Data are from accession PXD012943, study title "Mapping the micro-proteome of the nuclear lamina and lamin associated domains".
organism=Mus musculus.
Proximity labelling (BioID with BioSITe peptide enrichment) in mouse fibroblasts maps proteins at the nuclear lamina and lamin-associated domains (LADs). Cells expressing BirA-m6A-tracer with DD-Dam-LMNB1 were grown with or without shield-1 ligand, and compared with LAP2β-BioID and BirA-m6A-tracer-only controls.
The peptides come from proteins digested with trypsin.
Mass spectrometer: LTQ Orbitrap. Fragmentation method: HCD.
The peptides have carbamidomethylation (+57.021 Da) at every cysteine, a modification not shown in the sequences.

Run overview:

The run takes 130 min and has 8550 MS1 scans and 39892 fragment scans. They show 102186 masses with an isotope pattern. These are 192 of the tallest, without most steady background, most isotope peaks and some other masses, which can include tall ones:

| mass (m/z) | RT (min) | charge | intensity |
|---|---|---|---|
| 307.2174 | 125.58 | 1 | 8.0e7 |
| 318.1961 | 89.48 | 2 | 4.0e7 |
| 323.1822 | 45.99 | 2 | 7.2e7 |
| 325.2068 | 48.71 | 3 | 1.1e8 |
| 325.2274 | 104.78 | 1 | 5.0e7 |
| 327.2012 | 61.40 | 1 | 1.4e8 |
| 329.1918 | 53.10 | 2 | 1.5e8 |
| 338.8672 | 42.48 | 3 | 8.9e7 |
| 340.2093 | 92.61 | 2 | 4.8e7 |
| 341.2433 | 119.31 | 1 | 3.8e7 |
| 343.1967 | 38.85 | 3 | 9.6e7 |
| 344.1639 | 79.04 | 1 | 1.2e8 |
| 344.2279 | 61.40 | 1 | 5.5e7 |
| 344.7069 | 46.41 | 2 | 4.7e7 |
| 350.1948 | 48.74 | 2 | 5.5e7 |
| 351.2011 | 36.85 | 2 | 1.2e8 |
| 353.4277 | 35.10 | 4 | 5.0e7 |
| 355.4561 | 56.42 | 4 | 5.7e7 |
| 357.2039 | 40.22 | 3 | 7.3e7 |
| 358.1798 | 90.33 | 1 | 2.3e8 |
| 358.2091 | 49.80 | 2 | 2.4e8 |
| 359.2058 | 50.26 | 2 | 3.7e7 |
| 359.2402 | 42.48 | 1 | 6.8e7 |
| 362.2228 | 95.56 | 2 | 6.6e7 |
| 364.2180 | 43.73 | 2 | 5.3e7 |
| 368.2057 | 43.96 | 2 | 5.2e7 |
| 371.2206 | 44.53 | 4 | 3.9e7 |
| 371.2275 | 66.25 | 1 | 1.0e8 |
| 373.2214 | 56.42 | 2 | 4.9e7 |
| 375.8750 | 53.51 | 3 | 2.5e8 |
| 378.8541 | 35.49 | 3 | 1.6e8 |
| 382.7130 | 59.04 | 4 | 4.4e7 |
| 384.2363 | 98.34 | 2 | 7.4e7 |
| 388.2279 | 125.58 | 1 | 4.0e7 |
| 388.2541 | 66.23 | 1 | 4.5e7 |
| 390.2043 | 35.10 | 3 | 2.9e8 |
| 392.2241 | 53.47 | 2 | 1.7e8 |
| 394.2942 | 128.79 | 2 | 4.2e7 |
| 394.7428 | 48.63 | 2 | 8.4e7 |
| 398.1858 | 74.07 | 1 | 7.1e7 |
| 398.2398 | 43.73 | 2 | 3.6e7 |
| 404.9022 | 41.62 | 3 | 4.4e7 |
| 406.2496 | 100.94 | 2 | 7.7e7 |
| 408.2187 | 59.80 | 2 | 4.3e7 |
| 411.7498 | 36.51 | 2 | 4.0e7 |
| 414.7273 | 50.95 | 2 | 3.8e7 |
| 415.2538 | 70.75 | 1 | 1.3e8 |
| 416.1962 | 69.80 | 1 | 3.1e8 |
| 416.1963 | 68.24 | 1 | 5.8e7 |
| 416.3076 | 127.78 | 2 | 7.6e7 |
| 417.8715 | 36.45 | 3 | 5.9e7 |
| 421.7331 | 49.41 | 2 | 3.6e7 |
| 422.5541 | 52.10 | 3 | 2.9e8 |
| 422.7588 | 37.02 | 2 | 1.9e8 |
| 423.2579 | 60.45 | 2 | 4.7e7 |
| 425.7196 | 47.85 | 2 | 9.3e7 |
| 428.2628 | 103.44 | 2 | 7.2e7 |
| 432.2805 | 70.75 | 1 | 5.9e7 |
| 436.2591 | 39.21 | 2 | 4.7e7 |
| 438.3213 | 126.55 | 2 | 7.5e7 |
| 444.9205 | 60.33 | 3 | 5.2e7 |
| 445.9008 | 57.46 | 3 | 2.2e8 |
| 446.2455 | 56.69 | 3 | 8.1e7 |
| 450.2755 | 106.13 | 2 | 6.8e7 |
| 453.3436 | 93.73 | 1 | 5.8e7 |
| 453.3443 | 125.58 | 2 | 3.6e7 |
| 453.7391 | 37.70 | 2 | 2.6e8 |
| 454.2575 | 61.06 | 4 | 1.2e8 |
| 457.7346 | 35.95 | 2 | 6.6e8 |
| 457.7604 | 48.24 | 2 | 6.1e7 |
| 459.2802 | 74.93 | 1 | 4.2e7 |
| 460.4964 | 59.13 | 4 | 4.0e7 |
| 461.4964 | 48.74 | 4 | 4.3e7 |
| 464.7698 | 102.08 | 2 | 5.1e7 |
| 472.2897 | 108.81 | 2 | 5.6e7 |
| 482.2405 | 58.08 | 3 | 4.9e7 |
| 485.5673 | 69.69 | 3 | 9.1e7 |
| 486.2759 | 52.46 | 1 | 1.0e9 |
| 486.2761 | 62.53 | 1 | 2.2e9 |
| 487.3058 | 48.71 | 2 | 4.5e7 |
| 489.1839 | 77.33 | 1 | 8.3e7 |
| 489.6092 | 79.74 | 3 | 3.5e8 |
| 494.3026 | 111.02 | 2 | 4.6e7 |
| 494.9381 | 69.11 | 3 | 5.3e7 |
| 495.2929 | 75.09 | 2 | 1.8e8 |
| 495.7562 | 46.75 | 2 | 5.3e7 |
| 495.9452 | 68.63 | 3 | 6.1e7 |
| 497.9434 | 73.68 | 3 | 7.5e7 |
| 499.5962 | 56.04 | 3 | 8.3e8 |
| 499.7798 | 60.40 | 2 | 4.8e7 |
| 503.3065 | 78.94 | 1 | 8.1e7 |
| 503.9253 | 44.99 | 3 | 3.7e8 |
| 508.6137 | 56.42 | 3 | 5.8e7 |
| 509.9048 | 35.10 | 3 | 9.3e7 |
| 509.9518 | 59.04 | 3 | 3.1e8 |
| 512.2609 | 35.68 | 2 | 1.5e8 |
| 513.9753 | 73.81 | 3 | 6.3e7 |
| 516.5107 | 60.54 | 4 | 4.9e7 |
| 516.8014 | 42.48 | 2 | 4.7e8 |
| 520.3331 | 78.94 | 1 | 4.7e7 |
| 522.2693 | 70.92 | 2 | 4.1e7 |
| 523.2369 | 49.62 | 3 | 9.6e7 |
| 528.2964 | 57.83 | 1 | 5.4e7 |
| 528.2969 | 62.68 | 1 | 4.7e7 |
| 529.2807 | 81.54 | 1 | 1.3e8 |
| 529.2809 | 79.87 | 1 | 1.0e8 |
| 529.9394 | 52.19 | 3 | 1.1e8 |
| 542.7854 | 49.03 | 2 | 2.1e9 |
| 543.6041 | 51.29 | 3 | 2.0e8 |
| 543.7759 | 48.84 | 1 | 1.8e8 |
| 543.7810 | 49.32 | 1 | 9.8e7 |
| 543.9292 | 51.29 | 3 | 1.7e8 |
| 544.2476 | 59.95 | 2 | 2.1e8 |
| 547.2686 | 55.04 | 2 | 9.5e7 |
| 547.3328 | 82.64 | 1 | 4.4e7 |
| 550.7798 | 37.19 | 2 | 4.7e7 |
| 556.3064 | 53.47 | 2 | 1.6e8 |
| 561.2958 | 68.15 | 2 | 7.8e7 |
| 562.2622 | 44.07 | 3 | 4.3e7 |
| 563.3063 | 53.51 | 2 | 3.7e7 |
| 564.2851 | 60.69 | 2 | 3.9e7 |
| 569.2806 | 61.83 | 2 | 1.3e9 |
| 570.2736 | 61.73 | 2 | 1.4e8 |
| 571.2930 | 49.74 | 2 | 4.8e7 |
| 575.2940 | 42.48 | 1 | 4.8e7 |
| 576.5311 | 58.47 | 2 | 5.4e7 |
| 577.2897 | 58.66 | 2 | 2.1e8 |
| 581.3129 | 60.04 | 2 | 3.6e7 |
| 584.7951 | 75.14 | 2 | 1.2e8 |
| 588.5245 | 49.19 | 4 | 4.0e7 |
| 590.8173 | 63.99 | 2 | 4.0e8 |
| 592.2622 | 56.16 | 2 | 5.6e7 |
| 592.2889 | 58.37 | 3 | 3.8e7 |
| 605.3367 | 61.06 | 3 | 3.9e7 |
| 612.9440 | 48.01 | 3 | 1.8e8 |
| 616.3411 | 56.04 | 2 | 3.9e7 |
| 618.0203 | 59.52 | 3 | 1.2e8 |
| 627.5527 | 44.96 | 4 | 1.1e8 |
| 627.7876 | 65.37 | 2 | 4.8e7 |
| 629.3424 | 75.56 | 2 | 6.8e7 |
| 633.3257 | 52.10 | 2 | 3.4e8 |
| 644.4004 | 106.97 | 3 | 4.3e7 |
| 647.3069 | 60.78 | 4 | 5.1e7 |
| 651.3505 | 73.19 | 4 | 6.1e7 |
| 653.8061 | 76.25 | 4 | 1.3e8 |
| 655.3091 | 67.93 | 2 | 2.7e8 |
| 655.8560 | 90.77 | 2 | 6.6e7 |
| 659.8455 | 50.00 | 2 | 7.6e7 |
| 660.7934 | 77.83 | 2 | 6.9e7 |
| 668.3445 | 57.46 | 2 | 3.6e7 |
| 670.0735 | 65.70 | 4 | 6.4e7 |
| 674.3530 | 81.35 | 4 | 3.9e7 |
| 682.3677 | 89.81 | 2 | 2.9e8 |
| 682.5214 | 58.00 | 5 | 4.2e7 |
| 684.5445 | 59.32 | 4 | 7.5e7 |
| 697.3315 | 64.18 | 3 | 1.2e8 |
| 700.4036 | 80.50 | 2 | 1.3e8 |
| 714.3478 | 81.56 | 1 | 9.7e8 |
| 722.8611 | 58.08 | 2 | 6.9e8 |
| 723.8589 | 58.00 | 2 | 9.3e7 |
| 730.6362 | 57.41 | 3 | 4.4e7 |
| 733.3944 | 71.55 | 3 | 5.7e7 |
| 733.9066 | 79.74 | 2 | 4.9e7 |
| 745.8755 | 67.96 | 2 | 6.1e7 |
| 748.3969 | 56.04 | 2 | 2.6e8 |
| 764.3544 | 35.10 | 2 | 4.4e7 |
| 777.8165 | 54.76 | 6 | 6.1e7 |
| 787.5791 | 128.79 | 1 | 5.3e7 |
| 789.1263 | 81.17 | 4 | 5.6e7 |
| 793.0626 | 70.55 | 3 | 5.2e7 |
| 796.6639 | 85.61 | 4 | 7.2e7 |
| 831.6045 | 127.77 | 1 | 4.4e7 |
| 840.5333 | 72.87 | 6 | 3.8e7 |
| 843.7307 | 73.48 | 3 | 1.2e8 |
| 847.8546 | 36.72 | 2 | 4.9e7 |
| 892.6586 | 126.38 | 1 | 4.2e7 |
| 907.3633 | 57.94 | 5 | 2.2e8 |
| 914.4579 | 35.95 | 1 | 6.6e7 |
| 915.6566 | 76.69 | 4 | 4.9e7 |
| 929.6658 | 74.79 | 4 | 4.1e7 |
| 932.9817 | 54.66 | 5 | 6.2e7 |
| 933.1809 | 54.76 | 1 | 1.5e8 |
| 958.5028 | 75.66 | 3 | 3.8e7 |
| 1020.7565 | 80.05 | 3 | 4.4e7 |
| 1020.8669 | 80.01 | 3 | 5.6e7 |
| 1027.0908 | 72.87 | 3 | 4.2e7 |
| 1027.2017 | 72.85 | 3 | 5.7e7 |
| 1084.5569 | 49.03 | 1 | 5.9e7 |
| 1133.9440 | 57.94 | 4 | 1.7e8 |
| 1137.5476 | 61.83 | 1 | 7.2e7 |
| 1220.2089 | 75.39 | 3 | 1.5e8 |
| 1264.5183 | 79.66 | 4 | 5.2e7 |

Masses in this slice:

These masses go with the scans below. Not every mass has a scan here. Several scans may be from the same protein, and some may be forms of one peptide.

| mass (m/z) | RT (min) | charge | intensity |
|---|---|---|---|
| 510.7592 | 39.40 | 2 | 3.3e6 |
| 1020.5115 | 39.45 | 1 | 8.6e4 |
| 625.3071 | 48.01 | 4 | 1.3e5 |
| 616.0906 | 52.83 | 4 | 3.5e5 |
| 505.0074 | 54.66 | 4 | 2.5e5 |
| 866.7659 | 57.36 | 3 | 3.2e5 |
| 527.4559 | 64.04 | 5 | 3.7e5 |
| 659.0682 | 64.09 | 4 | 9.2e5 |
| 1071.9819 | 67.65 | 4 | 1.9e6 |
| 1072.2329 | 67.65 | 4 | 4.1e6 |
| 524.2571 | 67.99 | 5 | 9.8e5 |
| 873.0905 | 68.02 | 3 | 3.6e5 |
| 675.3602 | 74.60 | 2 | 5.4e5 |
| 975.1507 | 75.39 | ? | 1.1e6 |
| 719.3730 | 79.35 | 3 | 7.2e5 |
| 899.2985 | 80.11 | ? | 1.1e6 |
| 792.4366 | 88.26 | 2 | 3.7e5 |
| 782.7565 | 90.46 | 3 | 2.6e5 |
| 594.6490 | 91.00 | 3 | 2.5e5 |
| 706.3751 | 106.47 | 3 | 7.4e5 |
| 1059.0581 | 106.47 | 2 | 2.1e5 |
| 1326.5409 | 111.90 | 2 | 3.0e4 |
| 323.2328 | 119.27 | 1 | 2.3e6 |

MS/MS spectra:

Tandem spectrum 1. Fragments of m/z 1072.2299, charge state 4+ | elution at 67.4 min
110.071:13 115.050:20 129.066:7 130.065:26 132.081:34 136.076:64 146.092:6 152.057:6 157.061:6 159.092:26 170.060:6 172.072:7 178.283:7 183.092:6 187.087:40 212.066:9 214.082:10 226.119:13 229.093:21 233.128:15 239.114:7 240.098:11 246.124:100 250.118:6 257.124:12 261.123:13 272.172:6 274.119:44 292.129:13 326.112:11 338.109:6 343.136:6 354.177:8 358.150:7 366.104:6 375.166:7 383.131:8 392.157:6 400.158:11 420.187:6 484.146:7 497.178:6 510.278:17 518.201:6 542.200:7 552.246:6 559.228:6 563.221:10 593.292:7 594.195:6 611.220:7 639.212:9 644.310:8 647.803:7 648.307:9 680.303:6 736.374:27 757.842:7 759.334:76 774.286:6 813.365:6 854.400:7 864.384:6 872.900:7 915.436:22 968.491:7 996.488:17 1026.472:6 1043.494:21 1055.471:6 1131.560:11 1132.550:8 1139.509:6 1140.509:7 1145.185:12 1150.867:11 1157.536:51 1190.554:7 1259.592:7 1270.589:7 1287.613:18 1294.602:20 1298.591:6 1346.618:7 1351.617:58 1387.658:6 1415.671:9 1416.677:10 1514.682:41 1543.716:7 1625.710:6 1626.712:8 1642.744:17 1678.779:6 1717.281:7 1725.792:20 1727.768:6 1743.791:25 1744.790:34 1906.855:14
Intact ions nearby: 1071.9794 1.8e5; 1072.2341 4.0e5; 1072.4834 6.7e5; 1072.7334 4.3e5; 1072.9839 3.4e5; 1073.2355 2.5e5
Marked peaks:
y6: 759.334
y7 +R: 915.436
y8 +Q: 1043.494
y9 +N: 1157.536
y10 +H: 1294.602
y10^2+: 647.803
y11 +G: 1351.617
y12 +Y: 1514.682
y12^2+: 757.842
y13 +Q: 1642.744
y14 +T: 1743.791
y15 +Y: 1906.855
b2 +SW: 274.119
b5 +GNN: 559.228
y8-17: 1026.472
y9-17: 1140.509
y13-17: 1625.710
y13-17^2+: 813.365
y14-18: 1725.792
b5-17: 542.200
a2: 246.124
internal GN: 172.072
internal PQ: 226.119
internal NN: 229.093
internal YP-28: 233.128
internal QQ: 257.124
internal YP: 261.123
internal YQ: 292.129
internal NNN: 343.136
internal PQQ: 354.177
internal WGN: 358.150
internal NYP: 375.166
internal NNY: 392.157
internal GNNN: 400.158
internal YQQ: 420.187
internal PQQR: 510.278
internal PYYQ: 552.246
internal PYYQQ: 680.303
internal PQQRPE: 736.374
immonium H: 110.071
immonium Y: 136.076
immonium W: 159.092
y10^2+ iso1: 648.307
y13-17 iso1: 1626.712
y14 iso1: 1744.790
Interpretation: SWGNNNYPQQRPEPYYQQQYTQYGHNQRPPYGYY via the M+1 peak (prob. 45%) / SWGNNNYPQ[Deamidated]QRPEPYYQQQYTQYGHNQRPPYGYY (prob. 10%) / SWGNNNYPQQRPEPYYQ[Deamidated]QQYTQYGHNQRPPYGYY (prob. 10%) / SWGNNNYPQQ[Deamidated]RPEPYYQQQYTQYGHNQRPPYGYY (prob. 10%) / something unlisted (prob. 25%)
Source protein: RNA guanine-N7 methyltransferase activating subunit (Ramac, Q9CQY2), if the peptide is right

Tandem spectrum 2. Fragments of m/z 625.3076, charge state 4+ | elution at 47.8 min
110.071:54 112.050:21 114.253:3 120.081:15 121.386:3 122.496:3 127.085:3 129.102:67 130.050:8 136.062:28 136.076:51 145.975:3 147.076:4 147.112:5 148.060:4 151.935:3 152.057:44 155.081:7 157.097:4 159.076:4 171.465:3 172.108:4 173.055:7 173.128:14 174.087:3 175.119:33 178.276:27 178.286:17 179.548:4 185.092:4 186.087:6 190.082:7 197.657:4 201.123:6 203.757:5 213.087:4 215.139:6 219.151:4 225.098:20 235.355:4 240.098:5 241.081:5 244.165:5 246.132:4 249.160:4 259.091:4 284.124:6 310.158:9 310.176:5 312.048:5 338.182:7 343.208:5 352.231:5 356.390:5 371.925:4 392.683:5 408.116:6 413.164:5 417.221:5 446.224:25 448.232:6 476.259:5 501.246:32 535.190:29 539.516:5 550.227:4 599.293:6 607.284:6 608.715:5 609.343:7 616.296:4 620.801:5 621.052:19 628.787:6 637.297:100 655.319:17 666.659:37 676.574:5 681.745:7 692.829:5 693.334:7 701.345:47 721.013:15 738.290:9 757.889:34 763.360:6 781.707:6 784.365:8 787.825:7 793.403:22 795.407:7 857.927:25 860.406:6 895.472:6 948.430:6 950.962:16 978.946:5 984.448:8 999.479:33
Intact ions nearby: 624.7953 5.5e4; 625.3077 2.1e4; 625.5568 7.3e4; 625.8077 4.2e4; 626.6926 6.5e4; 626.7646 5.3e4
Marked peaks:
y1 +R: 175.119
y4 +NAG: 417.221
y7 +MTN: 763.360
y8 +P: 860.406
y11^2+ +PCR: 637.297
y12^2+ +K: 701.345
y13^2+ +I: 757.889
y14^2+ +A: 793.403
y15^2+ +E: 857.927
y17^2+ +GE: 950.962
y18^2+ +P: 999.479
y18^3+: 666.659
y19^3+ +Y: 721.013
b2 +HS: 225.098
b3 +I: 338.182
b4 +Y: 501.246
b6 +PG: 655.319
b7 +E: 784.365
b7^2+: 392.683
b9 +EA: 984.448
y11-17^2+: 628.787
y12-17^2+: 692.829
parent-18^4+: 620.801
parent-17^4+: 621.052
internal PG-28: 127.085
internal PG: 155.081
internal SI-28: 173.128
internal NA: 186.087
internal SI: 201.123
internal EE-18: 241.081
internal EE: 259.091
internal PGE: 284.124
internal PGEE: 413.164
immonium H: 110.071
immonium Y: 136.076
y12-17^2+ iso1: 693.334
Interpretation: HSIYPGEEAIKPCRPMTNNAGR (prob. 99%)
Source protein: Ribonuclease 3 (Drosha, Q5HZJ0)

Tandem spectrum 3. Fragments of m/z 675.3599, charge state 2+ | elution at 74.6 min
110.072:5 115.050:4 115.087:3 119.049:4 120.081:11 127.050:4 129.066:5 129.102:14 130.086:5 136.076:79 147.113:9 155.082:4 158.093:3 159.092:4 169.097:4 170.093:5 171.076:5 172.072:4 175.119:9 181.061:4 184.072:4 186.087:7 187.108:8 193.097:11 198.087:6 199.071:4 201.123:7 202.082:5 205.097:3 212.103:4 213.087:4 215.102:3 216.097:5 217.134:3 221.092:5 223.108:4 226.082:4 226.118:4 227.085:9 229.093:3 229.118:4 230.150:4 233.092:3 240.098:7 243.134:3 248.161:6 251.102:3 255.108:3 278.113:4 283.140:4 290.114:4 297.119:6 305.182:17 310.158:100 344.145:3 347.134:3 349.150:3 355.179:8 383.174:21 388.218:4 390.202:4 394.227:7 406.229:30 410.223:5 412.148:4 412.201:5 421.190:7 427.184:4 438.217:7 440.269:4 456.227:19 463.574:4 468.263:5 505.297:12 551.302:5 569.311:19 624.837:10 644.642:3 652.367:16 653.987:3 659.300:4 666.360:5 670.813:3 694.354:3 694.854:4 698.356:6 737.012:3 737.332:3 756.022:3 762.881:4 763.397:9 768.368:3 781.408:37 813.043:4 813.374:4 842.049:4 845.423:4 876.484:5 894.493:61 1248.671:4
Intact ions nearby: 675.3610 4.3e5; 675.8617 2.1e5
Marked peaks:
y1 +K: 147.113
y2 +T: 248.161
y3 +G: 305.182
y4 +T: 406.229
y5 +V: 505.297
y6 +F: 652.367
y7 +E: 781.408
y8 +I: 894.493
y9 +K[Biotin]: 1248.671
y9^2+: 624.837
b2 +TK[Biotin]: 456.227
b3 +I: 569.311
b4 +E: 698.356
b5 +F: 845.423
y1-18: 129.102
y1-17: 130.086
y2-18: 230.150
y4-18: 388.218
y7-18: 763.397
y8-18: 876.484
b2-18: 438.217
b3-18: 551.302
parent-18^2+: 666.360
internal IEF: 390.202
immonium F: 120.081
Interpretation: TK[Biotin]IEFVTGTK (prob. 90%)
Source protein: SAP30-binding protein (Sap30bp, Q02614)

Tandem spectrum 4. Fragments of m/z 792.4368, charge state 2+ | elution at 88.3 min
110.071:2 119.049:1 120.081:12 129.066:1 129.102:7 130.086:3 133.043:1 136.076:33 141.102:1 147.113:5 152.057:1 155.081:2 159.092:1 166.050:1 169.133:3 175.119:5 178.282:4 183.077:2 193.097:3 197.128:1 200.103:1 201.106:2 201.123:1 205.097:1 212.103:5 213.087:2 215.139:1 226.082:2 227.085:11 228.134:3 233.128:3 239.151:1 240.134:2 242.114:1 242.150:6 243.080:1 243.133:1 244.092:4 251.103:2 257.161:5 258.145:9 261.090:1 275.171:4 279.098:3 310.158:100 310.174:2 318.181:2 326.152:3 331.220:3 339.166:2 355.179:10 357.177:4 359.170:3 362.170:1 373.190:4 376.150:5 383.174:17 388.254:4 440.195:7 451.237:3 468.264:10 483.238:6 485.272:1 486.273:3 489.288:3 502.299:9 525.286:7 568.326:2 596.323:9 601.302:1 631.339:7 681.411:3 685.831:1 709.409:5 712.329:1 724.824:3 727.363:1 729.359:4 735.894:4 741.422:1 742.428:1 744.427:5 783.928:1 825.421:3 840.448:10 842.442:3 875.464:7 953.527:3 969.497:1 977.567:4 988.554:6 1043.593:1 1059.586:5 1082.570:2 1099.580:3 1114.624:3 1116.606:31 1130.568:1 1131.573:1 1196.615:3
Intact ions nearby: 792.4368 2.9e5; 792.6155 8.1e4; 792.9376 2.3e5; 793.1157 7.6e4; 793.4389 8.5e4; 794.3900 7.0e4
Marked peaks:
y1 +K: 147.113
y2 +Q: 275.171
y3 +L: 388.254
y4 +N: 502.299
y5 +E: 631.339
y6 +L: 744.427
y7 +M: 875.464
y8 +L: 988.554
y9 +A: 1059.586
y10 +G: 1116.606
y11^2+ +K[Biotin]: 735.894
b2 +LK[Biotin]: 468.264
b3 +G: 525.286
b4 +A: 596.323
b5 +L: 709.409
b6 +M: 840.448
b7 +L: 953.527
b8 +E: 1082.570
b9 +N: 1196.615
y1-18: 129.102
y1-17: 130.086
y2-18: 257.161
y2-17: 258.145
y4-17: 485.272
y10-17: 1099.580
b2-17: 451.237
a4: 568.326
a5: 681.411
parent-17^2+: 783.928
internal GAL: 242.150
internal LEN-18: 339.166
internal LEN: 357.177
internal GALM: 373.190
internal K[Biotin]GA: 483.238
Interpretation: LK[Biotin]GALMLENLQK (prob. 90%)
Source protein: Apoptotic chromatin condensation inducer in the nucleus (Acin1, Q9JIX8)

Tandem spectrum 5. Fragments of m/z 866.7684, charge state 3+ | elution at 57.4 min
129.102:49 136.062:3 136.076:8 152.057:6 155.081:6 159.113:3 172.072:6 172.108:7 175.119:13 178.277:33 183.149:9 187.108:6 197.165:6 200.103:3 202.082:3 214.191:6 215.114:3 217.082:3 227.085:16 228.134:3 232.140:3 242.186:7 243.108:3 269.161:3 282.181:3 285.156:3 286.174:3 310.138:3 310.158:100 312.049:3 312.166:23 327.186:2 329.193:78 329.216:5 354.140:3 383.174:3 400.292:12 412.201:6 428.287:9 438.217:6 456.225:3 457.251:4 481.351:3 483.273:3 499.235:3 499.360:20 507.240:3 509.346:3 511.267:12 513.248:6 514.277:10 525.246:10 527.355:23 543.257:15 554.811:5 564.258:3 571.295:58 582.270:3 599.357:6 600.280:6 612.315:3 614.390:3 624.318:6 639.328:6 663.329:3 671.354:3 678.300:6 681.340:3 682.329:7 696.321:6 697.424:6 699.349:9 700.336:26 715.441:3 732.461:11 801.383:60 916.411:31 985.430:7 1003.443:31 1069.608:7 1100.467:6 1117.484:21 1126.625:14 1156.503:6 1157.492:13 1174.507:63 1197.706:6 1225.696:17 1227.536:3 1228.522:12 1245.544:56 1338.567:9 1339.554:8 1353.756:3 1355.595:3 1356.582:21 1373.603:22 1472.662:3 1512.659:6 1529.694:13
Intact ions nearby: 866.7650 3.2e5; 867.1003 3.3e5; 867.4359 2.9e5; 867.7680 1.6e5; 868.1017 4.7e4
Marked peaks:
y1 +R: 175.119
y2 +G: 232.140
y3 +P: 329.193
y4 +Q: 457.251
y5 +G: 514.277
y6 +G: 571.295
y7 +E: 700.336
y8 +T: 801.383
y9 +D: 916.411
y10 +S: 1003.443
y11 +N: 1117.484
y12 +G: 1174.507
y13 +A: 1245.544
y14 +Q: 1373.603
y15 +V: 1472.662
y16 +G: 1529.694
b2 +KI: 242.186
b3 +S: 329.216
b4 +V: 428.287
b5 +V: 527.355
b6 +S: 614.390
b7 +T: 715.441
b8 +K[Biotin]: 1069.608
b9 +G: 1126.625
b10 +V: 1225.696
b11 +Q: 1353.756
y2-17: 215.114
y3-17: 312.166
y7-18: 682.329
y10-18: 985.430
y11-17: 1100.467
y12-18: 1156.503
y13-18: 1227.536
y13-17: 1228.522
y14-18: 1355.595
y14-17: 1356.582
y14-18^2+: 678.300
y16-17: 1512.659
b5-18: 509.346
b7-18: 697.424
b9-18^2+: 554.811
a2: 214.191
a4: 400.292
a5: 499.360
a10: 1197.706
internal PG: 155.081
internal SV-28: 159.113
internal GN: 172.072
internal QA-28: 172.108
internal SV: 187.108
internal QA: 200.103
internal NS: 202.082
internal DT: 217.082
internal VQ: 228.134
internal AGN: 243.108
internal GVQ: 285.156
internal SVV: 286.174
internal K[Biotin]G: 412.201
internal TK[Biotin]-18: 438.217
internal TK[Biotin]: 456.225
internal K[Biotin]GV: 511.267
internal TK[Biotin]G: 513.248
internal STK[Biotin]-18: 525.246
internal STK[Biotin]: 543.257
internal STK[Biotin]G: 600.280
internal TK[Biotin]GV: 612.315
internal K[Biotin]GVQ: 639.328
Interpretation: KISVVSTK[Biotin]GVQAGNSDTEGGQPGR (prob. 90%)
Source protein: a variant or close relative of Apoptotic chromatin condensation inducer in the nucleus (Acin1, Q9JIX8)

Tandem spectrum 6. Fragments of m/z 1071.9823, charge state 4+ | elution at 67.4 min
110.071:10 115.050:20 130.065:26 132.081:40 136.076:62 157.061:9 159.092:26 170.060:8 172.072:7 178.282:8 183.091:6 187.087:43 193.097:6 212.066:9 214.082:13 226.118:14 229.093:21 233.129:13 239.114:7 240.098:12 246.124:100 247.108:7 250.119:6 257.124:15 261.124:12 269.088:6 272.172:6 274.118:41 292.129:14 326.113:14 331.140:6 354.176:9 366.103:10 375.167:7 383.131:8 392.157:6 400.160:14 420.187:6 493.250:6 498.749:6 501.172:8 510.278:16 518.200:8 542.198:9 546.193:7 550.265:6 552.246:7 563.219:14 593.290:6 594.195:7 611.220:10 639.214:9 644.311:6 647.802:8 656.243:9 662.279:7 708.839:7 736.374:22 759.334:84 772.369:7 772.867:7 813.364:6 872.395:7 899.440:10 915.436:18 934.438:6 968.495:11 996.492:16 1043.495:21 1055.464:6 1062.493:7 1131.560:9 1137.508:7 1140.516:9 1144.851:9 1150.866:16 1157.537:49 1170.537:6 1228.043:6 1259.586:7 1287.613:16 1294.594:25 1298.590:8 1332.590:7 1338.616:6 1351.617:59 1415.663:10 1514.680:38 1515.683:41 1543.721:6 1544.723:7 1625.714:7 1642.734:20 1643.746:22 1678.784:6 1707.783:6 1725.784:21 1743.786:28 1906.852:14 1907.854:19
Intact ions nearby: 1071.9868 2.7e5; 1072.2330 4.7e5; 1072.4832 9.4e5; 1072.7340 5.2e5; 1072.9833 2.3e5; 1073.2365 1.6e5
Marked peaks:
y5: 662.279
y6 +P: 759.334
y7 +R: 915.436
y8 +Q: 1043.495
y9 +N: 1157.537
y10 +H: 1294.594
y10^2+: 647.802
y11 +G: 1351.617
y12 +Y: 1514.680
y13 +Q: 1642.734
y14 +T: 1743.786
y14^2+: 872.395
y15 +Y: 1906.852
b2 +SW: 274.118
b3 +G: 331.140
y9-17: 1140.516
y13-17: 1625.714
y13-17^2+: 813.364
y14-18: 1725.784
y18-17^2+: 1137.508
b5-17: 542.198
b6-17: 656.243
a2: 246.124
internal GN: 172.072
internal PQ: 226.118
internal NN: 229.093
internal YP-28: 233.129
internal QQ: 257.124
internal YP: 261.124
internal YQ: 292.129
internal PQQ: 354.176
internal NYP: 375.167
internal NNY: 392.157
internal GNNN: 400.160
internal YQQ: 420.187
internal PQQR: 510.278
internal PYYQ: 552.246
internal PQQRPE: 736.374
immonium H: 110.071
immonium Y: 136.076
immonium W: 159.092
y12 iso1: 1515.683
y13 iso1: 1643.746
y15 iso1: 1907.854
Interpretation: SWGNNNYPQQRPEPYYQQQYTQYGHNQRPPYGYY (prob. 90%)
Source protein: RNA guanine-N7 methyltransferase activating subunit (Ramac, Q9CQY2)

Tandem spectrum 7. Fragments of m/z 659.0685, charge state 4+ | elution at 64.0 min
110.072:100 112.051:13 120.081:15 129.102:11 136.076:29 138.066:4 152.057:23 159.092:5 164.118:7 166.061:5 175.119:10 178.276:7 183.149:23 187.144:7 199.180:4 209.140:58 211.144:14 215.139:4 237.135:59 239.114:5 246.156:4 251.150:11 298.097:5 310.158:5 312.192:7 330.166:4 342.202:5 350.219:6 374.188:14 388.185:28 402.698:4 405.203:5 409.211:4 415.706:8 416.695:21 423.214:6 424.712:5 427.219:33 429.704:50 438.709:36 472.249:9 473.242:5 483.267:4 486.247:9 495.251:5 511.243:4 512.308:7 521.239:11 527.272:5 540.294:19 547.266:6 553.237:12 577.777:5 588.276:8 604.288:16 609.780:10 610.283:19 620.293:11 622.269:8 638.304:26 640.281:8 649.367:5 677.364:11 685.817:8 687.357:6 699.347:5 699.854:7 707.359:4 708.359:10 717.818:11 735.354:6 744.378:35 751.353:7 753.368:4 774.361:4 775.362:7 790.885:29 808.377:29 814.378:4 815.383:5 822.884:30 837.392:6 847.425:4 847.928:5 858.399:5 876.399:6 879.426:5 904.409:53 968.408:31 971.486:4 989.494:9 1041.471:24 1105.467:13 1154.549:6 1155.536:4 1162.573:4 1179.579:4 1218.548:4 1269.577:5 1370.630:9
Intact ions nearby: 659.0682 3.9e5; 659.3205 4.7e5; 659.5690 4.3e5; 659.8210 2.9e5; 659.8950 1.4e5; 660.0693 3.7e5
Marked peaks:
y1 +R: 175.119
y2 +A: 246.156
y5 +GPM[Oxidation]: 547.266
y6 +G: 604.288
y7 +F: 751.353
y8 +G: 808.377
y9 +C: 968.408
y10 +H: 1105.467
y10^2+: 553.237
y11 +L: 1218.548
y11^2+: 609.780
y13^2+ +TD: 717.818
y14^2+ +I: 774.361
y15^2+ +P: 822.884
y16^2+ +L: 879.426
b2 +HV: 237.135
b3 +W: 423.214
b5 +SQ: 638.304
b6 +H: 775.362
b6^2+: 388.185
b7^2+ +T: 438.709
b8 +L: 989.494
b8^2+: 495.251
b12^2+: 708.359
y5-64: 483.267
y7-64: 687.357
y8-64: 744.378
y9-64: 904.409
y10-64: 1041.471
y10-64^2+: 521.239
y11-64: 1154.549
y11-64^2+: 577.777
y12-64: 1269.577
y13-64: 1370.630
y13-64^2+: 685.817
y15-64^2+: 790.885
y15-17^2+: 814.378
y16-64^2+: 847.425
b3-18: 405.203
b7-18: 858.399
b7-18^2+: 429.704
b8-18: 971.486
b8-18^2+: 486.247
b12-18^2+: 699.347
a2: 209.140
internal LP-28: 183.149
internal TL-28: 187.144
internal LP: 211.144
internal TL: 215.139
internal HT: 239.114
internal LH: 251.150
internal HC: 298.097
internal TLP: 312.192
internal ITD: 330.166
internal PITD: 427.219
internal PITDLH: 677.364
immonium H: 110.072
immonium F: 120.081
immonium W: 159.092
b12-18^2+ iso1: 699.854
y16-64^2+ iso1: 847.928
Interpretation: HVWSQHTLPITDLHCGFGGPM[Oxidation]AR (prob. 99%)
Source protein: WD repeat-containing protein 18 (Wdr18, Q4VBE8)

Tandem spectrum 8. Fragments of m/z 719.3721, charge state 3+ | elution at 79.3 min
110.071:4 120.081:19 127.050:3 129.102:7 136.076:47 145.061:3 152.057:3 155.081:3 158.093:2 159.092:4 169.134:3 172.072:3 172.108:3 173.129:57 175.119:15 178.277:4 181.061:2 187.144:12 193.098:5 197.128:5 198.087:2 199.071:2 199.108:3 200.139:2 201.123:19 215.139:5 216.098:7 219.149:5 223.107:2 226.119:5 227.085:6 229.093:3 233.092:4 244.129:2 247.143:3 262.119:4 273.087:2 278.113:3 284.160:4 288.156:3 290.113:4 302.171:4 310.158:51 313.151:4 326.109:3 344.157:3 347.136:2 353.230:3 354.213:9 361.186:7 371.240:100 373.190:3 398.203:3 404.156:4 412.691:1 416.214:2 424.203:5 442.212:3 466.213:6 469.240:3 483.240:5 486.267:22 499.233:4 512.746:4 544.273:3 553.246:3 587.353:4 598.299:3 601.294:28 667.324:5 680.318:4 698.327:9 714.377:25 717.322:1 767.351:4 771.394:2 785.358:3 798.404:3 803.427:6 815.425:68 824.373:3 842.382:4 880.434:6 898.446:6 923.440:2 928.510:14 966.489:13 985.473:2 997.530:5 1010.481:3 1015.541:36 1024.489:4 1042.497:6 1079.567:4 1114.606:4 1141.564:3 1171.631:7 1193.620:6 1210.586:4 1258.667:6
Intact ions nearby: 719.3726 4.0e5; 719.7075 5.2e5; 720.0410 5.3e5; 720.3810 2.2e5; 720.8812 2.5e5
Marked peaks:
y1 +R: 175.119
y3 +PV: 371.240
y4 +D: 486.267
y5 +D: 601.294
y6 +I: 714.377
y7 +T: 815.425
y8 +I: 928.510
y9 +S: 1015.541
y10 +V: 1114.606
y11 +G: 1171.631
y12 +S: 1258.667
b2 +SI: 201.123
b3 +S: 288.156
b4 +Q: 416.214
b5 +Q: 544.273
b6 +K[Biotin]: 898.446
b7 +S: 985.473
b8 +G: 1042.497
b9 +V: 1141.564
y1-17: 158.093
y3-18: 353.230
y3-17: 354.213
y4-17: 469.240
y7-17: 798.404
y9-18: 997.530
b4-18: 398.203
b6-18: 880.434
b8-18: 1024.489
b8-18^2+: 512.746
b10-18: 1210.586
a2: 173.129
internal SG-18: 127.050
internal SG: 145.061
internal PV-28: 169.134
internal IT-28: 187.144
internal PV: 197.128
internal SQ-18: 198.087
internal IT: 215.139
internal SQ: 216.098
internal SGV-18: 226.119
internal SGV: 244.129
internal SIT-18: 284.160
internal SIT: 302.171
internal SQQ: 344.157
internal K[Biotin]S-18: 424.203
internal K[Biotin]S: 442.212
internal QK[Biotin]: 483.240
internal K[Biotin]SG: 499.233
internal K[Biotin]SGV: 598.299
internal SQQK[Biotin]: 698.327
Interpretation: SISQQK[Biotin]SGVSITIDDPVR (prob. 90%)
Source protein: Apoptotic chromatin condensation inducer in the nucleus (Acin1, Q9JIX8)

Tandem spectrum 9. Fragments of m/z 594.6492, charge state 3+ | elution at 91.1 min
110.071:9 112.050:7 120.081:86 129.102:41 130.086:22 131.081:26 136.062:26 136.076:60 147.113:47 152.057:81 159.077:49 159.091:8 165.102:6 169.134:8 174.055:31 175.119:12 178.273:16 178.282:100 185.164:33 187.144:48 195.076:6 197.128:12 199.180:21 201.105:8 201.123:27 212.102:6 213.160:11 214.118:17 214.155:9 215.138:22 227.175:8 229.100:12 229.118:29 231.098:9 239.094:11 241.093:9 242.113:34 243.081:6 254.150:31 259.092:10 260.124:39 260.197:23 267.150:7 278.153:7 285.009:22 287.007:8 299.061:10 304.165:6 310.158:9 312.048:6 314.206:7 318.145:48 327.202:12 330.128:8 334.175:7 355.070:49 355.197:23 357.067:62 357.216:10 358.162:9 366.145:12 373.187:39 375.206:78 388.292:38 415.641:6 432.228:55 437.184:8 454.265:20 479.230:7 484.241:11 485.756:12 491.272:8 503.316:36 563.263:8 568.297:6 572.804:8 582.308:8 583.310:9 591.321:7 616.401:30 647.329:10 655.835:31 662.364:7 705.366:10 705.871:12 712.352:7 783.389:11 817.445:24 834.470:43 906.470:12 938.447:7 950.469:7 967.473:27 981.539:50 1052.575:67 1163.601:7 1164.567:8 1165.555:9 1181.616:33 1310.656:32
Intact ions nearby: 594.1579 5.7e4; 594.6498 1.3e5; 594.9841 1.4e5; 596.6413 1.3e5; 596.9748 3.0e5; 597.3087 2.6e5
Marked peaks:
y1 +K: 147.113
y2 +I: 260.197
y3 +K: 388.292
y4 +D: 503.316
y5 +I: 616.401
y6 +W[Dioxidation]: 834.470
y7 +F: 981.539
y7^2+: 491.272
y8 +A: 1052.575
y9 +E: 1181.616
y9^2+: 591.321
y10 +E: 1310.656
y10^2+: 655.835
y11^2+ +V: 705.366
b2 +TG: 159.077
b3 +T: 260.124
y1-18: 129.102
y1-17: 130.086
y6-17: 817.445
y9-18: 1163.601
y9-18^2+: 582.308
y10-17^2+: 647.329
b3-18: 242.113
b4-18: 355.197
b5-18: 454.265
b6-18: 583.310
b7-18: 712.352
b8-18: 783.389
a2: 131.081
internal TLV: 314.206
internal EEA: 330.128
internal VEE: 358.162
internal AFW[Dioxidation]: 437.184
internal FW[Dioxidation]I: 479.230
immonium F: 120.081
immonium W: 159.091
y11^2+ iso1: 705.871
Interpretation: TGTLVEEAFW[Dioxidation]IDKIK (prob. 90%)
Source protein: Apoptotic chromatin condensation inducer in the nucleus (Acin1, Q9JIX8)

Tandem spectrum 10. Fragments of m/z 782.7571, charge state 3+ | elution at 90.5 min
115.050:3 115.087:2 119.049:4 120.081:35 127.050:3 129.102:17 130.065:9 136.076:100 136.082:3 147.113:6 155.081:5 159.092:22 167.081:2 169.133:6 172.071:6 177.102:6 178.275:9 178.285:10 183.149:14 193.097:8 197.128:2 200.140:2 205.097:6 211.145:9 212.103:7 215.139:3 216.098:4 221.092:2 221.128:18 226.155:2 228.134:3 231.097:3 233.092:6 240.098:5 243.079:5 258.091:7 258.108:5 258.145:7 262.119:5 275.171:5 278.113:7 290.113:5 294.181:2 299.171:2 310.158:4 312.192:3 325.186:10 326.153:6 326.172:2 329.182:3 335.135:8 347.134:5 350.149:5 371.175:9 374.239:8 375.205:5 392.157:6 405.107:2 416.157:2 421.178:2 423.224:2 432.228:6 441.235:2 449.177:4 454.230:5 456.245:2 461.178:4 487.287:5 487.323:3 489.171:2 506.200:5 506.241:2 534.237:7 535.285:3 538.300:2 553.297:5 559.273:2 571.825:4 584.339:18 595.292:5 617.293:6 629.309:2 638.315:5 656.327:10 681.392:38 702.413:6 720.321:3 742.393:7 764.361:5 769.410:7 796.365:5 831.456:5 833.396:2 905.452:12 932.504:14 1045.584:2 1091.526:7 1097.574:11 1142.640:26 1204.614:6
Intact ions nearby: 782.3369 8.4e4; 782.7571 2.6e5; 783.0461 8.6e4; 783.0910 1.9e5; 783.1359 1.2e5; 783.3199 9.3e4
Marked peaks:
y1 +K: 147.113
y2 +Q: 275.171
y3 +V: 374.239
y4 +I: 487.323
y6 +SQ: 702.413
y7 +E: 831.456
y8 +T: 932.504
y9 +L: 1045.584
y10 +P: 1142.640
y10^2+: 571.825
b6: 629.309
b7 +I: 742.393
b8 +Y: 905.452
b9 +W: 1091.526
b10 +L: 1204.614
y1-18: 129.102
y2-17: 258.145
internal PLT-18: 294.181
internal PLT: 312.192
internal SQI: 329.182
internal PCI: 371.175
internal PLTE: 441.235
internal PCIY: 534.237
internal PLTESQ: 656.327
internal PCIYW: 720.321
internal PCIYWL: 833.396
immonium Y: 136.076
immonium W: 159.092
Interpretation: TKAAPCIYWLPLTESQIVQK (prob. 99%)
Source protein: Apoptotic chromatin condensation inducer in the nucleus (Acin1, Q9JIX8)

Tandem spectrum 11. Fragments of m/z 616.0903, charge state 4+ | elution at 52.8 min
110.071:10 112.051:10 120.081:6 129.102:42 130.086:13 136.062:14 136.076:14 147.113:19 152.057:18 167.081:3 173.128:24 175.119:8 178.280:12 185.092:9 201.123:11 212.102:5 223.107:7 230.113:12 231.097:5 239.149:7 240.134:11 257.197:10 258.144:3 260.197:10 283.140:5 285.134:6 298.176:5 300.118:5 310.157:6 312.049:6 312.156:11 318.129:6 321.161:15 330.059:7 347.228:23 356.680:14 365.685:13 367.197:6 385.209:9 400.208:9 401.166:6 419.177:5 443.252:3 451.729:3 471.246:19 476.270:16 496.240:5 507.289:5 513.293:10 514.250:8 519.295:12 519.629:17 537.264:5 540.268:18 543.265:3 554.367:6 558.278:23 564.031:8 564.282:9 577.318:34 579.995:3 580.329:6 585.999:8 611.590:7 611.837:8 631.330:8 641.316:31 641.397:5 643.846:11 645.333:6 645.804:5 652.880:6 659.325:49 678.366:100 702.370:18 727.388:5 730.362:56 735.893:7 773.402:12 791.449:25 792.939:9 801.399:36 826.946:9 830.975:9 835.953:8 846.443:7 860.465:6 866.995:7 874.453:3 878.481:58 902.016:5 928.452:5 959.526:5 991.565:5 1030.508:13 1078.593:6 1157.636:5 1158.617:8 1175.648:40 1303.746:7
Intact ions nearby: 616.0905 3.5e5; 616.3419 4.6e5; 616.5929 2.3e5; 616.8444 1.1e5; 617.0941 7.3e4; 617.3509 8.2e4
Marked peaks:
y1 +K: 147.113
y2 +L: 260.197
y3 +S: 347.228
y4 +E: 476.270
y5 +T: 577.318
y6 +T: 678.366
y7 +I: 791.449
y8 +S: 878.481
y9 +I: 991.565
y10 +S: 1078.593
y11 +P: 1175.648
y12 +K: 1303.746
y15^2+ +TQK: 830.975
y17^2+ +AA: 902.016
b3 +RWG: 400.208
b4 +A: 471.246
b5 +S: 558.278
b6 +T: 659.325
b7 +A: 730.362
b7^2+: 365.685
b8 +A: 801.399
b9^2+ +T: 451.729
b10 +Q: 1030.508
b12^2+ +KK: 643.846
b14^2+ +PS: 735.893
b16^2+ +IS: 835.953
y1-18: 129.102
y1-17: 130.086
y8-18: 860.465
y11-18: 1157.636
b5-18: 540.268
b6-18: 641.316
b6-18^2+: 321.161
b7-18^2+: 356.680
b16-18^2+: 826.946
a4: 443.252
a6: 631.330
a7: 702.370
a8: 773.402
parent-18^4+: 611.590
parent-17^4+: 611.837
internal PS-18: 167.081
internal SI-28: 173.128
internal PS: 185.092
internal SI: 201.123
internal TQ-18: 212.102
internal TQ: 230.113
internal TE: 231.097
internal KK: 257.197
internal PSI: 298.176
internal TES-18: 300.118
internal TES: 318.129
internal PSIS: 385.209
internal TTES: 419.177
Interpretation: RWGASTAATQKKPSISITTESLK (prob. 99%)
Source protein: Apoptotic chromatin condensation inducer in the nucleus (Acin1, Q9JIX8)

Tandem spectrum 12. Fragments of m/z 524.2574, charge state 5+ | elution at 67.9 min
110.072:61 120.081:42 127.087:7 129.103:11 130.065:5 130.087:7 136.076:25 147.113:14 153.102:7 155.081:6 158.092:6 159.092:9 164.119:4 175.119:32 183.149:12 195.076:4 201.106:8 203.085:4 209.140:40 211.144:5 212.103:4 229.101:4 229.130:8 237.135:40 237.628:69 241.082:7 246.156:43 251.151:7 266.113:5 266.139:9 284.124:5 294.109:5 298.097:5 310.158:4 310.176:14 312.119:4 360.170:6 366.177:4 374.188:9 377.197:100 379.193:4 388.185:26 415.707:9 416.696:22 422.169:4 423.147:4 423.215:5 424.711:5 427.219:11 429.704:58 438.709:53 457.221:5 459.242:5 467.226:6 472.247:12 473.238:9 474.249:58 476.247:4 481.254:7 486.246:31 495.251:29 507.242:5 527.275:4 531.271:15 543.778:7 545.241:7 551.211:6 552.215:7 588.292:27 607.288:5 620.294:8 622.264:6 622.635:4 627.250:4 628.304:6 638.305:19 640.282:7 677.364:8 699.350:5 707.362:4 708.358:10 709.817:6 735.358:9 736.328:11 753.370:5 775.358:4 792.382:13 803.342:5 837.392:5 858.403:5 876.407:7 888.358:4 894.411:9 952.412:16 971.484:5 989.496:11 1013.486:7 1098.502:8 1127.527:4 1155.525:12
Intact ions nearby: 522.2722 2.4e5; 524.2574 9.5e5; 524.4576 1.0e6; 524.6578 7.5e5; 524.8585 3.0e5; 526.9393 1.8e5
Against scan 7, this peptide measures about 15.99 Da lighter. Recurring here: scan 7's b6, b6^2+, b7^2+, b8, b8^2+, b12^2+, y1 and y2. Shifted by that mass: that scan's y5 to 531.271, y6 to 588.292, y7 to 735.358, y8 to 792.382, y9 to 952.412.
Marked peaks:
y1 +R: 175.119
y2 +A: 246.156
y3 +M: 377.197
y4 +P: 474.249
y4^2+: 237.628
y5 +G: 531.271
y5^2+: 266.139
y6 +G: 588.292
y7 +F: 735.358
y8 +G: 792.382
y9 +C: 952.412
y10^2+ +H: 545.241
y13^2+ +TDL: 709.817
b2 +HV: 237.135
b3 +W: 423.215
b5 +SQ: 638.305
b6 +H: 775.358
b6^2+: 388.185
b7 +T: 876.407
b7^2+: 438.709
b8 +L: 989.496
b8^2+: 495.251
b9^2+ +P: 543.778
b12^2+ +ITD: 708.358
b16^3+: 628.304
y1-17: 158.092
y2-17: 229.130
y3-17: 360.170
y4-17: 457.221
b5-18: 620.294
b7-18: 858.403
b7-18^2+: 429.704
b8-18: 971.484
b8-18^2+: 486.246
b12-18^2+: 699.350
a2: 209.140
internal GP-28: 127.087
internal GP: 155.081
internal LP-28: 183.149
internal PM-28: 201.106
internal MA: 203.085
internal LP: 211.144
internal GGP: 212.103
internal PM: 229.101
internal LH: 251.151
internal HC: 298.097
internal DLH: 366.177
internal PITD: 427.219
internal TDLH: 467.226
internal PITDLH: 677.364
immonium H: 110.072
immonium F: 120.081
immonium W: 159.092
Interpretation: HVWSQHTLPITDLHCGFGGPMAR (prob. 99%)
Source protein: WD repeat-containing protein 18 (Wdr18, Q4VBE8)

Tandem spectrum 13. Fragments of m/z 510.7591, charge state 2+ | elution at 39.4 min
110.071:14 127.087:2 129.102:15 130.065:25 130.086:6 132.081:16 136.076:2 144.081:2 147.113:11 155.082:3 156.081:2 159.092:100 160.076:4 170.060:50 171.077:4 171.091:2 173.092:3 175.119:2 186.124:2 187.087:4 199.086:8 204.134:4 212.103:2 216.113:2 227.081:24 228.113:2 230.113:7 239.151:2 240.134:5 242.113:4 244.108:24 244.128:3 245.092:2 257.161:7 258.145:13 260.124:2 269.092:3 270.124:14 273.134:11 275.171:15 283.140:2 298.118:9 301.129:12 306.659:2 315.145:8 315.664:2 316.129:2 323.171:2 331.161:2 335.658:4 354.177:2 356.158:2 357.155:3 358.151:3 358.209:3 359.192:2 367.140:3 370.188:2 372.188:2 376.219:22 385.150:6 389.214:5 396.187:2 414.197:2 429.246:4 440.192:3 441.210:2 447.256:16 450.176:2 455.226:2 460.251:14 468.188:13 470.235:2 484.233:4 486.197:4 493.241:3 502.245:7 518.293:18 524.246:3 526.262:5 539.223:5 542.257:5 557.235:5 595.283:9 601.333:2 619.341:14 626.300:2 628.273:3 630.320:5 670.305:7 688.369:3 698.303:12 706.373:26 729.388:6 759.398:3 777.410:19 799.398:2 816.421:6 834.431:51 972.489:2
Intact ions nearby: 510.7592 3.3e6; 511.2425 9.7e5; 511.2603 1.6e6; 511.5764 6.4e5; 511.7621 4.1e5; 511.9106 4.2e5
Marked peaks:
y1 +K: 147.113
y2 +Q: 275.171
y3 +T: 376.219
y4 +A: 447.256
y5 +A: 518.293
y6 +T: 619.341
y7 +S: 706.373
y8 +A: 777.410
y9 +G: 834.431
b2 +WG: 244.108
b3 +A: 315.145
y1-18: 129.102
y1-17: 130.086
y2-18: 257.161
y2-17: 258.145
y3-18: 358.209
y3-17: 359.192
y4-18: 429.246
y6-18: 601.333
y8-18: 759.398
y9-18: 816.421
a2: 216.113
parent-17^2+: 502.245
internal TA-18: 155.082
internal TA: 173.092
internal TQ-18: 212.103
internal TQ: 230.113
internal AST-18: 242.113
internal TAA: 244.128
internal AST: 260.124
internal ASTA: 331.161
internal AATQ: 372.188
immonium W: 159.092
Interpretation: WGASTAATQK (prob. 99%)
Source protein: Apoptotic chromatin condensation inducer in the nucleus (Acin1, Q9JIX8)

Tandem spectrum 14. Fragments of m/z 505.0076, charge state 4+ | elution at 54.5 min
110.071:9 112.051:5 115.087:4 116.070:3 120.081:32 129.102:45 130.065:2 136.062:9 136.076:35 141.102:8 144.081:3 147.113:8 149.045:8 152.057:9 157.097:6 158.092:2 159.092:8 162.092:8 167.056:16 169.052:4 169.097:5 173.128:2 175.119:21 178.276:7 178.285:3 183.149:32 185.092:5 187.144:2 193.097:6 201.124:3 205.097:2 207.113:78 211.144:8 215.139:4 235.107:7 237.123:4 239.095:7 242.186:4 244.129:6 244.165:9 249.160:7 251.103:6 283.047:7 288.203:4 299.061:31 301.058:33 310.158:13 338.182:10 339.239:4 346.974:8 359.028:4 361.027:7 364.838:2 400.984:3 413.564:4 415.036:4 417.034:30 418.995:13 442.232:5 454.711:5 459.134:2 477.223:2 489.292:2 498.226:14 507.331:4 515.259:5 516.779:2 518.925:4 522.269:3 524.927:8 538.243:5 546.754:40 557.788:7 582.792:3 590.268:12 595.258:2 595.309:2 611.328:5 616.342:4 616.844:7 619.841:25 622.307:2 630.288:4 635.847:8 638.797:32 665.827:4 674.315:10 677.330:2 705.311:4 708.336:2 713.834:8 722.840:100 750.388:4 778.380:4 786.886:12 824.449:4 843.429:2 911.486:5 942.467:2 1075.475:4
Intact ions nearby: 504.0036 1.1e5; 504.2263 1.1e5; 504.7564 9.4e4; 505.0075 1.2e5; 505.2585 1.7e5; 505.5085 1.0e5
Marked peaks:
y1 +R: 175.119
y7^2+: 454.711
y8^2+ +S: 498.226
y9^2+ +P: 546.754
y9^3+: 364.838
y10^2+ +S: 590.268
y11^2+ +P: 638.797
y12^2+ +A: 674.315
y13^2+ +P: 722.840
y14^2+ +K: 786.886
y14^3+: 524.927
y15^2+ +I: 843.429
b2 +SF: 235.107
y1-17: 158.092
y6-17: 705.311
y9-17: 1075.475
y9-17^2+: 538.243
y11-17^2+: 630.288
y13-18^2+: 713.834
y14-17^2+: 778.380
a2: 207.113
internal PA-28: 141.102
internal PS-28: 157.097
internal PA: 169.097
internal PI-28: 183.149
internal PS: 185.092
internal PI: 211.144
internal IK: 242.186
internal PIK: 339.239
internal PIKPA: 507.331
immonium F: 120.081
immonium W: 159.092
Interpretation: SFPIKPAPSPSWSGSCRR (prob. 99%)
Source protein: Sentrin-specific protease 1 (Senp1, P59110)

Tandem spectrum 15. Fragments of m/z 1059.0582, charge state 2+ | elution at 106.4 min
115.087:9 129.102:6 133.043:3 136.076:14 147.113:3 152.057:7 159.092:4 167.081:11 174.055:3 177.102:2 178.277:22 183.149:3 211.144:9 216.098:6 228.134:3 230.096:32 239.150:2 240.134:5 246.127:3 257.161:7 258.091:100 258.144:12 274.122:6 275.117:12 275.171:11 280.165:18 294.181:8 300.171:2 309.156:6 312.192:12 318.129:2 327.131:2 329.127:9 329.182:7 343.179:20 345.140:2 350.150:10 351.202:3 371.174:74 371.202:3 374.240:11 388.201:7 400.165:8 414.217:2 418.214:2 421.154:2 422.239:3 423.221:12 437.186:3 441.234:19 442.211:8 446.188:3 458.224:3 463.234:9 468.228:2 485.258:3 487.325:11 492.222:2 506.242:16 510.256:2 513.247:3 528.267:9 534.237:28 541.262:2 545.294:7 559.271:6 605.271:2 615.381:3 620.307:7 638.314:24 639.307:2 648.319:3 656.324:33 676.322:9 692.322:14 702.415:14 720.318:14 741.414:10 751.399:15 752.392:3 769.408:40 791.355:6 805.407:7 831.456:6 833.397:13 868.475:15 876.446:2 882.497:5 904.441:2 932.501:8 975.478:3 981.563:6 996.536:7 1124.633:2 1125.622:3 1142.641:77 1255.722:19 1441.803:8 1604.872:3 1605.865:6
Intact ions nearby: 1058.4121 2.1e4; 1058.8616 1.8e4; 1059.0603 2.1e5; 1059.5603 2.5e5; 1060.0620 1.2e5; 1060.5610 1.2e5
Compared with scan 10, this peptide measures about 229.15 Da lighter. Shared peaks include that scan's y1, y2, y3, y4, y6, y7, y8 and y10. Shifted by that mass: that scan's b6 to 400.165 (b4 here), b7 to 513.247 (b5 here), b10 to 975.478 (b8 here).
Marked peaks:
y1 +K: 147.113
y2 +Q: 275.171
y3 +V: 374.240
y4 +I: 487.325
y5 +Q: 615.381
y6 +S: 702.415
y7 +E: 831.456
y8 +T: 932.501
y10 +PL: 1142.641
y11 +L: 1255.722
y12 +W: 1441.803
y13 +Y: 1604.872
b3 +AAP: 240.134
b4 +C: 400.165
b5 +I: 513.247
b8 +YWL: 975.478
y1-18: 129.102
y2-18: 257.161
y2-17: 258.144
y10-18: 1124.633
y10-17: 1125.622
a2: 115.087
internal PLT-18: 294.181
internal PLT: 312.192
internal TES: 318.129
internal ESQ-18: 327.131
internal APC: 329.127
internal SQI: 329.182
internal ESQ: 345.140
internal PCI: 371.174
internal CIY: 437.186
internal PLTE: 441.234
internal APCI: 442.211
internal TESQ: 446.188
internal ESQI: 458.224
internal IYW: 463.234
internal PLTES: 528.267
internal PCIY: 534.237
internal PLTESQ: 656.324
internal PCIYW: 720.318
internal PCIYWL: 833.397
immonium C(cam): 133.043
immonium Y: 136.076
immonium W: 159.092
Interpretation: AAPCIYWLPLTESQIVQK (prob. 99%)
Source protein: Apoptotic chromatin condensation inducer in the nucleus (Acin1, Q9JIX8)

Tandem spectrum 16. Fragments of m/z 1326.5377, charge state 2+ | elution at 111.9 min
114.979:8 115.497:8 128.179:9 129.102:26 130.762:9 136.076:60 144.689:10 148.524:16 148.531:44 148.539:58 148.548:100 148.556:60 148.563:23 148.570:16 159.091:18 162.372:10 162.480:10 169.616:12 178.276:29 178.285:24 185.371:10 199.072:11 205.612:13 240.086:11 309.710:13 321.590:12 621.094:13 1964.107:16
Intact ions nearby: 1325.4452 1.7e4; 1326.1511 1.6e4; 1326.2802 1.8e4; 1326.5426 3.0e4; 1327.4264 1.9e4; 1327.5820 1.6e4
Marked peaks: no ion series assigned
Interpretation: no reliable match

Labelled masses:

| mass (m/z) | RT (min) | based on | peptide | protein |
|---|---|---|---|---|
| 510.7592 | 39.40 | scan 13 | WGASTAATQK | Acin1 |
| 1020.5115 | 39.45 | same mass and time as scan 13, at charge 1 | WGASTAATQK | Acin1 |
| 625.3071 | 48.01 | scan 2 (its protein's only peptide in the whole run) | HSIYPGEEAIKPCRPMTNNAGR | Drosha (rests on one peptide) |
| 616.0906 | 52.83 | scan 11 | RWGASTAATQKKPSISITTESLK | Acin1 |
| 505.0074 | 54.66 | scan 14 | SFPIKPAPSPSWSGSCRR | Senp1 |
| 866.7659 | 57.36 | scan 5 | KISVVSTK[Biotin]GVQAGNSDTEGGQPGR | a variant or close relative of Acin1 |
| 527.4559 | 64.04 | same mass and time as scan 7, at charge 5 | HVWSQHTLPITDLHCGFGGPM[Oxidation]AR | Wdr18 |
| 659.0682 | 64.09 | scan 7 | HVWSQHTLPITDLHCGFGGPM[Oxidation]AR | Wdr18 |
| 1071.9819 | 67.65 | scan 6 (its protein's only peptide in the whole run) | SWGNNNYPQQRPEPYYQQQYTQYGHNQRPPYGYY | Ramac (rests on one peptide) |
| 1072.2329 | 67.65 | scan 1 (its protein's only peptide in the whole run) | SWGNNNYPQQRPEPYYQQQYTQYGHNQRPPYGYY via the M+1 peak (only a guess) | Ramac, if the peptide is right (rests on one peptide) |
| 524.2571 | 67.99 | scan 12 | HVWSQHTLPITDLHCGFGGPMAR | Wdr18 |
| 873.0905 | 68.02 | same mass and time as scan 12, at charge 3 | HVWSQHTLPITDLHCGFGGPMAR | Wdr18 |
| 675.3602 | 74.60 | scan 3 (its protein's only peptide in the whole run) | TK[Biotin]IEFVTGTK | Sap30bp (rests on one peptide) |
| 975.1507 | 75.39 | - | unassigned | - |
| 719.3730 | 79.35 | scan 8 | SISQQK[Biotin]SGVSITIDDPVR | Acin1 |
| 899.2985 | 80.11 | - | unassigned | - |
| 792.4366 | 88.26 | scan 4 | LK[Biotin]GALMLENLQK | Acin1 |
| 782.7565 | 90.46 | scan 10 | TKAAPCIYWLPLTESQIVQK | Acin1 |
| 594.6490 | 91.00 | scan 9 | TGTLVEEAFW[Dioxidation]IDKIK | Acin1 |
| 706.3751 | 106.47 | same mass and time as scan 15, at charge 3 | AAPCIYWLPLTESQIVQK | Acin1 |
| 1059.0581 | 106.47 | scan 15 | AAPCIYWLPLTESQIVQK | Acin1 |
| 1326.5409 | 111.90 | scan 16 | unassigned | - |
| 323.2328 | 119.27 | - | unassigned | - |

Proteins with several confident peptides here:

- Scans 4, 5, 8, 9, 10, 11, 13 and 15: 8 peptides of Apoptotic chromatin condensation inducer in the nucleus (Acin1, Q9JIX8) or of its close relatives.